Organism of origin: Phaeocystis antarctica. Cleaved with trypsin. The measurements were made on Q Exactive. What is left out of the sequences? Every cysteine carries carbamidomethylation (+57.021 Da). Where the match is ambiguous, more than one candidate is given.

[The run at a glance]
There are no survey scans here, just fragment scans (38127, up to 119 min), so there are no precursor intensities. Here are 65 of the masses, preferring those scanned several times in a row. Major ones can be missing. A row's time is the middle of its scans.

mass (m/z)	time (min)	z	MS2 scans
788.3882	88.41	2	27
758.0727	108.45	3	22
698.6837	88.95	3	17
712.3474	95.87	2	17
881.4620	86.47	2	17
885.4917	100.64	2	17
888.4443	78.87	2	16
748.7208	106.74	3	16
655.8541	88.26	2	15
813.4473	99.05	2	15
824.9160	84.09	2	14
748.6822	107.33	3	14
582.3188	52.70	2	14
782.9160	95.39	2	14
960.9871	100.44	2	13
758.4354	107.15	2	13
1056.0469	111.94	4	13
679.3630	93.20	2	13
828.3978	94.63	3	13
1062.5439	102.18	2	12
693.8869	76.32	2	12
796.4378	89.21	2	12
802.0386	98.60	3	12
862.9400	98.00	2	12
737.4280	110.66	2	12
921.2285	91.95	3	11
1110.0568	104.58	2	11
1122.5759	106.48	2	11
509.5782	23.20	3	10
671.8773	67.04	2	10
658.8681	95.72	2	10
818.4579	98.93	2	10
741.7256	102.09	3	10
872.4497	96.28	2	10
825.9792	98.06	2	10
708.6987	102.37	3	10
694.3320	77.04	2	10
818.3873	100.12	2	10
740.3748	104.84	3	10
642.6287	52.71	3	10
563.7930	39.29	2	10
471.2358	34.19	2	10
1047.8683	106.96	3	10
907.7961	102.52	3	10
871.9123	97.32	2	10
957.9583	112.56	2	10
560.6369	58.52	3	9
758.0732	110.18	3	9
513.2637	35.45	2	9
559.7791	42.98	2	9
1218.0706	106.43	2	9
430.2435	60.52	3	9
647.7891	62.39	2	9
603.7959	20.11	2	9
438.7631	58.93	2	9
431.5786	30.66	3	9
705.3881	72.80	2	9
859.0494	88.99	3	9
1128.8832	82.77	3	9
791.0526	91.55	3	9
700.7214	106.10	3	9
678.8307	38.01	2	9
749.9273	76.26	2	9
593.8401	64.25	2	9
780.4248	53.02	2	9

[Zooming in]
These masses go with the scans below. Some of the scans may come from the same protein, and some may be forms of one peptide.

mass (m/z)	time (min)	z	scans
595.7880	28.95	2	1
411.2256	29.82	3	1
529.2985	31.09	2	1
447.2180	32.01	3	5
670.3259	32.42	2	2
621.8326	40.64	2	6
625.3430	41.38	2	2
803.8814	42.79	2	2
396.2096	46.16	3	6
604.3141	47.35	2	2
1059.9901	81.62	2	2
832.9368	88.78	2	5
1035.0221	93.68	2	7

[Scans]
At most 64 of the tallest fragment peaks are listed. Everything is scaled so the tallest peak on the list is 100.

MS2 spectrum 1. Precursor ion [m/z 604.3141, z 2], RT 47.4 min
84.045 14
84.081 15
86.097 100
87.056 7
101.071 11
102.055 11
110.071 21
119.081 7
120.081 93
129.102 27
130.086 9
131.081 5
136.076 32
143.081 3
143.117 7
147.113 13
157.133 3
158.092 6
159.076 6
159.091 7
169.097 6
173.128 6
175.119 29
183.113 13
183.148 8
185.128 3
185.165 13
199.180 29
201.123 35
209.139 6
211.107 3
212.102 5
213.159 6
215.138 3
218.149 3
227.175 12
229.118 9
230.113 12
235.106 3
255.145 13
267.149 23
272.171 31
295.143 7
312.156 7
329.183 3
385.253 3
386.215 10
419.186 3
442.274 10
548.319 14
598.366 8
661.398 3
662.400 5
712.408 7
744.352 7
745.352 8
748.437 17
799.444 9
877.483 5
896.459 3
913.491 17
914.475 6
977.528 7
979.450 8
What each peak is: y_1 175.119, y_2 272.171, y_4 442.274, y_6 598.366, y_7 712.408, y_8 799.444, y_9 913.491, b_2 295.143, y_1-17 158.092, y_2-17 255.145, y_9-17 896.459, a_2 267.149, N immonium 87.056, F immonium 120.081
Possible sequences:
- FFNSNGVAVPR - confident, 99%
Protein: Uncharacterized protein (PANT1444_LOCUS14652, A0A7S0HU79)

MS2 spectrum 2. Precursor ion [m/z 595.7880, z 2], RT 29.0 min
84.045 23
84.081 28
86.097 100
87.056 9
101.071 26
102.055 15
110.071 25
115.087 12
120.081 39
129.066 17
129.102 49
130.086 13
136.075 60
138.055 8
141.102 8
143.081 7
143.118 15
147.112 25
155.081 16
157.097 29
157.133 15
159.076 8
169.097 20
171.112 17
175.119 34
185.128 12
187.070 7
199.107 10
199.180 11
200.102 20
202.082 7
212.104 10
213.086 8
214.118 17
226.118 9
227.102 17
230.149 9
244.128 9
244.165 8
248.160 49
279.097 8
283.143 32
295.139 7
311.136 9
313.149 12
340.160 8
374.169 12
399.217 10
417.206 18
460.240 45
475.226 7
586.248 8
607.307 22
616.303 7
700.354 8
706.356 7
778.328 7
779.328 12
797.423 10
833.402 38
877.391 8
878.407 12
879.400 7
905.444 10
What each peak is: y_1 147.112, y_2 248.160, y_4 460.240, y_5 607.307, y_7 833.402, y_7^2 417.206, b_2 157.097, b_3 244.128, y_1-17 130.086, y_2-18 230.149, b_3-18 226.118, b_4-18 340.160, a_2 129.102, internal-PEF 374.169, internal-PEFPD 586.248, E-18 immonium 84.045, K-17 immonium 84.081, N immonium 87.056, E immonium 102.055, F immonium 120.081
Possible sequences:
- VGSNPEFPDTK - confident, 99%
Protein: HTH La-type RNA-binding domain-containing protein (PANT1444_LOCUS14113, A0A7S0F0H5)

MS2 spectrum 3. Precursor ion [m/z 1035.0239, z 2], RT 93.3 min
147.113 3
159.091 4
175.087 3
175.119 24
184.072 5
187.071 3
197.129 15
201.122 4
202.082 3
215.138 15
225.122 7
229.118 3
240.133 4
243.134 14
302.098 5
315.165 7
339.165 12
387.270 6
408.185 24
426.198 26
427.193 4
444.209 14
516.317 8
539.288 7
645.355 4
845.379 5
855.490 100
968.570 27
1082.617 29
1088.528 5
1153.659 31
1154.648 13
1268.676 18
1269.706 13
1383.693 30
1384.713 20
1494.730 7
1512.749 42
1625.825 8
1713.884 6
What each peak is: y_1 175.119, y_3 387.270, y_4 516.317, y_5 645.355, y_7 855.490, y_8 968.570, y_9 1082.617, y_10 1153.659, y_11 1268.676, y_12 1383.693, y_13 1512.749, y_14 1625.825, b_2 243.134, b_4 444.209, y_13-18 1494.730, b_2-18 225.122, b_3-18 339.165, b_4-18 426.198, b_5-18 539.288, a_2 215.138, internal-NS-18 184.072, internal-DA 187.071, internal-SL 201.122, internal-NS 202.082, internal-EV 229.118, internal-DDA 302.098, internal-INS 315.165
Possible sequences:
- EINSLEDDANLPIEEVIR - confident, 99%
Protein: Uncharacterized protein (PANT1444_LOCUS18778, A0A7S0NDU5)

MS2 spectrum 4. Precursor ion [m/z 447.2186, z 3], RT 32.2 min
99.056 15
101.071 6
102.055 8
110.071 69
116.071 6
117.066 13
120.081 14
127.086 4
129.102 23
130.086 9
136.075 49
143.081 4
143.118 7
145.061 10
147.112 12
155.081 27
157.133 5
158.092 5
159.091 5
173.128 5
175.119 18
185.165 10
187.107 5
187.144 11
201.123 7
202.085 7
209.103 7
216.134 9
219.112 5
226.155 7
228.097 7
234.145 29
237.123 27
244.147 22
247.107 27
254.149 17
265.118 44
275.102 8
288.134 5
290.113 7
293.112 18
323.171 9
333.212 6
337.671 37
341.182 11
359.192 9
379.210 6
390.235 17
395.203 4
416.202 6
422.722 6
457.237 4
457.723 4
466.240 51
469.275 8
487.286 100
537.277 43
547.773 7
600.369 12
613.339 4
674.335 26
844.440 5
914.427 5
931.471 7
What each peak is: y_1 175.119, y_3 379.210, y_4 466.240, y_5 537.277, y_6 674.335, y_6^2 337.671, y_8 844.440, y_8^2 422.722, y_9 931.471, y_10^2 547.773, b_2 145.061, y_1-17 158.092, y_9-18^2 457.237, y_9-17^2 457.723, b_3-18 228.097, a_2 117.066, internal-SGIH 395.203, H immonium 110.071, F immonium 120.081, Y immonium 136.075
Possible sequences:
- GSTYSGIHASGFR - confident, 99%
Protein: RNA helicase (PANT1444_LOCUS2960, A0A7S0HC35)

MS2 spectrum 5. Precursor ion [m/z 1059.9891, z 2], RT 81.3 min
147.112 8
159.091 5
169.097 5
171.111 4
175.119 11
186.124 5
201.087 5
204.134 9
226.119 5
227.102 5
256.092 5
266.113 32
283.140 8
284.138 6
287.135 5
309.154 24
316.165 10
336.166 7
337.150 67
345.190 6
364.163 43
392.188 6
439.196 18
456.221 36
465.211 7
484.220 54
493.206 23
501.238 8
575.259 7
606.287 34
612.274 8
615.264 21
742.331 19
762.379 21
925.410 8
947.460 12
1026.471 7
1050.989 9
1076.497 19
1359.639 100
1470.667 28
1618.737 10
What each peak is: y_1 147.112, y_2 204.134, y_3 364.163, y_4 493.206, y_5 606.287, y_7 762.379, y_9 947.460, y_10 1076.497, y_12 1359.639, y_14 1618.737, b_3 283.140, b_5 501.238, y_2-18 186.124, y_13-17 1470.667, b_3-17 266.113, b_4-18 336.166, b_4-17 337.150, b_5-17 484.220, b_6-17 615.264, b_7-18 742.331, prec-18^2 1050.989, internal-PA 169.097, internal-EA 201.087, internal-QP 226.119, internal-PW 284.138, internal-PAF 316.165, internal-PAFMQ 575.259, W immonium 159.091
Possible sequences:
- QGPAFMQPWEANGVIECGK - confident, 99%
Protein: 4-hydroxy-4-methyl-2-oxoglutarate aldolase (PANT1444_LOCUS11995, A0A7S0EUQ9)

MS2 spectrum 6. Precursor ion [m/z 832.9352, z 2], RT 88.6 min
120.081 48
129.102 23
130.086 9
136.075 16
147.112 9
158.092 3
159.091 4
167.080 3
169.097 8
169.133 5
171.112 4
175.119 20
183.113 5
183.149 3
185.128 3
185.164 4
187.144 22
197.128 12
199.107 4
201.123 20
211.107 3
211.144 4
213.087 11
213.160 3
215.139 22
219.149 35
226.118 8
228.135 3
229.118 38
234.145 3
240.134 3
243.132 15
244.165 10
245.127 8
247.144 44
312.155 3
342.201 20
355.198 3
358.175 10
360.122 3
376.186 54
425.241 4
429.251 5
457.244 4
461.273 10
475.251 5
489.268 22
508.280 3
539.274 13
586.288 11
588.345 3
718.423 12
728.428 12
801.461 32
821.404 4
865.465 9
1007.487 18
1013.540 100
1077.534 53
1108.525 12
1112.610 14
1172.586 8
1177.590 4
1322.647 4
What each peak is: y_1 175.119, y_4 508.280, y_6 718.423, y_7 865.465, y_9 1077.534, y_9^2 539.274, b_2 247.144, b_3 376.186, b_4 489.268, b_5 588.345, y_1-17 158.092, y_7-64 801.461, y_9-64 1013.540, y_10-64 1112.610, b_3-18 358.175, a_2 219.149, a_4 461.273, internal-VPD 312.155, internal-VEL 342.201, internal-PDM(ox) 360.122, internal-LVPD 425.241, F immonium 120.081, Y immonium 136.075
Possible sequences:
- FVELVPDM(ox)PLAYVR - fairly confident, 90%
Protein: HTH La-type RNA-binding domain-containing protein (PANT1444_LOCUS14113, A0A7S0F0H5)

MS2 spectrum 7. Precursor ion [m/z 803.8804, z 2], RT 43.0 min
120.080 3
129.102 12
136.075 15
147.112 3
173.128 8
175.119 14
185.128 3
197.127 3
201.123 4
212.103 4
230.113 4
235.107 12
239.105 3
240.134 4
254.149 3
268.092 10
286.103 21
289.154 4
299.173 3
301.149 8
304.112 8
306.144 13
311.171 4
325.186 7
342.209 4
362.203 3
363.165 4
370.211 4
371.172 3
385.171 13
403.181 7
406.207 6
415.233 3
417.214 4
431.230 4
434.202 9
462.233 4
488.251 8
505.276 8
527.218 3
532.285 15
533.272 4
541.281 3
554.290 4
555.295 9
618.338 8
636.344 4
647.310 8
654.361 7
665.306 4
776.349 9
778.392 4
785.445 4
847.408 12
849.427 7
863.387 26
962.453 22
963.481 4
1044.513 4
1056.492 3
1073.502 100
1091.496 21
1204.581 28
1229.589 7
What each peak is: y_1 175.119, y_5 532.285, y_6 647.310, y_7 776.349, y_8 863.387, y_9 962.453, y_10 1091.496, y_11 1204.581, b_3 304.112, b_4 403.181, b_3-18 286.103, b_4-18 385.171, internal-TV-28 173.128, internal-TV 201.123, internal-NSV 301.149
Possible sequences:
- DSTVLEVSEDGNSVR - confident, 99%
Protein: HTH La-type RNA-binding domain-containing protein (PANT1444_LOCUS14113, A0A7S0F0H5)

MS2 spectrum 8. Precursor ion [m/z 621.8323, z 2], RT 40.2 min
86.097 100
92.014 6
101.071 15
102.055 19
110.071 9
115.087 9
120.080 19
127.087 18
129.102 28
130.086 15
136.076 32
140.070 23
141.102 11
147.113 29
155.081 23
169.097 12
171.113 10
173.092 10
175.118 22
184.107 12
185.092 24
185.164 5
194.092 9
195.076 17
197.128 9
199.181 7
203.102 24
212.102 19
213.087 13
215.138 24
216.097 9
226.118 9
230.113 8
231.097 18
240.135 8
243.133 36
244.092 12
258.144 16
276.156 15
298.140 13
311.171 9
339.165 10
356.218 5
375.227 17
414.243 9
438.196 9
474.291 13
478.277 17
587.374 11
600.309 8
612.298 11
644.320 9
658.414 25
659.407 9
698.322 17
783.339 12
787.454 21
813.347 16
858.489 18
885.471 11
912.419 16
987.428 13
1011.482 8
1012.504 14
What each peak is: y_1 147.113, y_2 276.156, y_3 375.227, y_4 474.291, y_5 587.374, y_6 658.414, y_7 787.454, y_8 858.489, y_9^2 478.277, b_2 231.097, y_1-18 129.102, y_1-17 130.086, y_2-18 258.144, b_2-18 213.087, b_5-18 438.196, a_1 102.055, a_2 203.102, internal-GPA 226.118, internal-PAE 298.140, L/I immonium 86.097
Possible sequences:
- ETGPAEALVVEK - confident, 99%
Protein: 4-hydroxy-4-methyl-2-oxoglutarate aldolase (PANT1444_LOCUS11995, A0A7S0EUQ9)

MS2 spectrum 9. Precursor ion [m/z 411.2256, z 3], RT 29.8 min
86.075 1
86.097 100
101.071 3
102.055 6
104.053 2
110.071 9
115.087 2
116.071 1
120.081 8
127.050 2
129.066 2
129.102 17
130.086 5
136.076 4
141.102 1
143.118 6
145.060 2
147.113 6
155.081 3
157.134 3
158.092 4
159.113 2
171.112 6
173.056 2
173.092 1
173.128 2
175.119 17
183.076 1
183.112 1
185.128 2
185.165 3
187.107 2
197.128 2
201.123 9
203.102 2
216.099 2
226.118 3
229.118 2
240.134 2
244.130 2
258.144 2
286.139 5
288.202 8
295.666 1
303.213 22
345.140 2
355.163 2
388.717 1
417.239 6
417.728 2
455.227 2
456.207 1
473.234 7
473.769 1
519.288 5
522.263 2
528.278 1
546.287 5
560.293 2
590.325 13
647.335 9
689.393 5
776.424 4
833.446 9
What each peak is: y_1 175.119, y_2 303.213, y_4 519.288, y_5 590.325, y_5^2 295.666, y_6 689.393, y_7 776.424, y_7^2 388.717, y_8 833.446, y_9^2 473.769, b_2 171.112, b_3 286.139, y_1-17 158.092, a_2 143.118, a_3 258.144, internal-GS-18 127.050, internal-GS 145.060, internal-AT-18 155.081, internal-SV-28 159.113, internal-GD 173.056, internal-AT 173.092, internal-SV 187.107, internal-DL-28 201.123, internal-DL 229.118, internal-DK 244.130, L/I immonium 86.097
Possible sequences:
- LGDLGSVATDKR - confident, 99%
Protein: RNA helicase (PANT1444_LOCUS2883, A0A7S0E2E3)

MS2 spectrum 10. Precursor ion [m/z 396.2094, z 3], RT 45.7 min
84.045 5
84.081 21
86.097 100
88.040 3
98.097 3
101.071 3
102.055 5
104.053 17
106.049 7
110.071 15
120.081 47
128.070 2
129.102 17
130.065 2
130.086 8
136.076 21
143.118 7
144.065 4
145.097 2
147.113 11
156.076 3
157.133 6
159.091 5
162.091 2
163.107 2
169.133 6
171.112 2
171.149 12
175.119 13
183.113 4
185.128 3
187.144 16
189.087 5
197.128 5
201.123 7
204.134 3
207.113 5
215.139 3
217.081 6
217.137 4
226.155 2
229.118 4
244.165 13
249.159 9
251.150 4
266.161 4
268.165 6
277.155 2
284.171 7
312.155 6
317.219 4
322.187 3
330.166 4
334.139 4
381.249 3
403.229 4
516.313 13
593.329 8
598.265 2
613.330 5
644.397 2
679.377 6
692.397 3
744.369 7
What each peak is: nothing assigned
Possible sequences: unidentified

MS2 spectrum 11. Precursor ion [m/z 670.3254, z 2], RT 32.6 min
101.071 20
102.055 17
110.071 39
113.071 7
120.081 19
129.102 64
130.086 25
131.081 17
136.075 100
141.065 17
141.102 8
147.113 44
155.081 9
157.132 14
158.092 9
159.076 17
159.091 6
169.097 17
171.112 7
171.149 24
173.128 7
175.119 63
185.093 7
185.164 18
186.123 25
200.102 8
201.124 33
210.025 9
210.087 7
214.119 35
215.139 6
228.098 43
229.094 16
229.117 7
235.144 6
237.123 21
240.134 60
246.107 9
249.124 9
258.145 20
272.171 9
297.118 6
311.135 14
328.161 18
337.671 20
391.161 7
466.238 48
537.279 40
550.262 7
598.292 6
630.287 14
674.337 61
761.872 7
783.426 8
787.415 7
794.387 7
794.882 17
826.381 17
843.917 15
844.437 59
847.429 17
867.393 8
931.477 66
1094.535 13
Same neutral mass as scan 4, in a different charge state and at about the same time. Recurring here: scan 4's y_1, y_4, y_5, y_6, y_6^2, y_8 and y_9.
What each peak is: y_1 175.119, y_4 466.238, y_5 537.279, y_6 674.337, y_6^2 337.671, y_7 787.415, y_8 844.437, y_9 931.477, y_10 1094.535, y_11^2 598.292, b_3 246.107, y_1-17 158.092, b_3-18 228.098, b_4-18 391.161, internal-AS-28 131.081, internal-AS-18 141.065, internal-AS 159.076, internal-GI 171.112, internal-SGI-18 240.134, internal-SGI 258.145, H immonium 110.071, F immonium 120.081, Y immonium 136.075
Possible sequences:
- GSTYSGIHASGFR - confident, 99%
Protein: RNA helicase (PANT1444_LOCUS2960, A0A7S0HC35)

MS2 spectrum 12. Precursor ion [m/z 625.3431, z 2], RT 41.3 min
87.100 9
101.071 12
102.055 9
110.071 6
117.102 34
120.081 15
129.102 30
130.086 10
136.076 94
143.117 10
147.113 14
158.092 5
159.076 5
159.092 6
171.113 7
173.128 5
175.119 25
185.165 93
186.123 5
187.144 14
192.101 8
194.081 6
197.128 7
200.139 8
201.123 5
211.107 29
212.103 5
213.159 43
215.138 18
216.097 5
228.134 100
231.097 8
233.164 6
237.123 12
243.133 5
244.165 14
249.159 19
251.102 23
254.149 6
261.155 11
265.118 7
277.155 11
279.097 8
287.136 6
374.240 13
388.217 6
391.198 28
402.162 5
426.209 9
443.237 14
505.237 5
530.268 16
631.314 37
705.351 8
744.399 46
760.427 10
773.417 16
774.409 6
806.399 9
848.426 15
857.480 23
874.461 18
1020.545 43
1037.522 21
What each peak is: y_1 147.113, y_2 261.155, y_3 374.240, y_7 773.417, y_8 874.461, y_9 1037.522, b_2 213.159, y_1-18 129.102, y_1-17 130.086, a_2 185.165, internal-TGQ 287.136, internal-TGQD 402.162, Q immonium 101.071, Y immonium 136.076
Possible sequences:
- VIYTGQDVLNK - confident, 99%
Protein: Putative septum site-determining protein MinD (minD, G9FIB2)

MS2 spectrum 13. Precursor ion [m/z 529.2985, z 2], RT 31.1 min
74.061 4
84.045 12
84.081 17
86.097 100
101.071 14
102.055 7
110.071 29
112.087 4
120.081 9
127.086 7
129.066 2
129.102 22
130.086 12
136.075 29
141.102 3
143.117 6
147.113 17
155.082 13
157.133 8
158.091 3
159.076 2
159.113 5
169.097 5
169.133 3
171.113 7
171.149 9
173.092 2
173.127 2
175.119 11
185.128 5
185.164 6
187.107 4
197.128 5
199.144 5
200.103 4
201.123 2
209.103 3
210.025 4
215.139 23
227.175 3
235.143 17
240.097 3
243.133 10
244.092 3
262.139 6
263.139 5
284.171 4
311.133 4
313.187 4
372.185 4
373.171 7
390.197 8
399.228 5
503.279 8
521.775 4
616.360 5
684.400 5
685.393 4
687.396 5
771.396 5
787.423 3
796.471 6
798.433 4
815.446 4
What each peak is: y_1 147.113, y_2 262.139, y_3 390.197, y_4 503.279, y_5 616.360, y_6 687.396, y_7 815.446, b_2 243.133, y_1-18 129.102, y_1-17 130.086, y_3-18 372.185, y_3-17 373.171, y_7-17 798.433, y_7-18^2 399.228, a_2 215.139, internal-QAL 313.187, E-18 immonium 84.045, K-17 immonium 84.081, L/I immonium 86.097, Q immonium 101.071, E immonium 102.055
Possible sequences:
- LEQALIQDK - confident, 99%
Protein: Putative septum site-determining protein MinD (minD, G9FIB2)

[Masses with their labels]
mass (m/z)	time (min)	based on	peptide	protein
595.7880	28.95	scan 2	VGSNPEFPDTK	HTH La-type RNA-binding domain-containing protein (A0A7S0F0H5)
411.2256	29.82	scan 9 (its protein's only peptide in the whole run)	LGDLGSVATDKR	RNA helicase (A0A7S0E2E3) (rests on one peptide)
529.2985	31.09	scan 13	LEQALIQDK	minD
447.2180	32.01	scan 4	GSTYSGIHASGFR	RNA helicase (A0A7S0HC35)
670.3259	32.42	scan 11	GSTYSGIHASGFR	RNA helicase (A0A7S0HC35)
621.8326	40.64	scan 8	ETGPAEALVVEK	4-hydroxy-4-methyl-2-oxoglutarate aldolase (A0A7S0EUQ9)
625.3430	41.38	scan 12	VIYTGQDVLNK	minD
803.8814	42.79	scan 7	DSTVLEVSEDGNSVR	HTH La-type RNA-binding domain-containing protein (A0A7S0F0H5)
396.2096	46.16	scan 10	unknown	-
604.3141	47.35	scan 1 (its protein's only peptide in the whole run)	FFNSNGVAVPR	Uncharacterized protein (A0A7S0HU79) (rests on one peptide)
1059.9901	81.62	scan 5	QGPAFMQPWEANGVIECGK	4-hydroxy-4-methyl-2-oxoglutarate aldolase (A0A7S0EUQ9)
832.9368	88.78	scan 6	FVELVPDM(ox)PLAYVR	HTH La-type RNA-binding domain-containing protein (A0A7S0F0H5)
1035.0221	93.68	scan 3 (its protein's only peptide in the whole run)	EINSLEDDANLPIEEVIR	Uncharacterized protein (A0A7S0NDU5) (rests on one peptide)

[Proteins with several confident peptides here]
- Scans 2, 6 and 7: 3 peptides of HTH La-type RNA-binding domain-containing protein (PANT1444_LOCUS14113, A0A7S0F0H5). These scans cover residues 133-147, 219-229 and 324-337 of its 390 residues.
- Scans 5 and 8: 2 peptides of 4-hydroxy-4-methyl-2-oxoglutarate aldolase (PANT1444_LOCUS11995, A0A7S0EUQ9). These scans cover residues 176-194 and 302-313 of its 341 residues.
- Scans 12 and 13: 2 peptides of Putative septum site-determining protein MinD (minD, G9FIB2). These scans cover residues 56-66 and 70-78 of its 273 residues.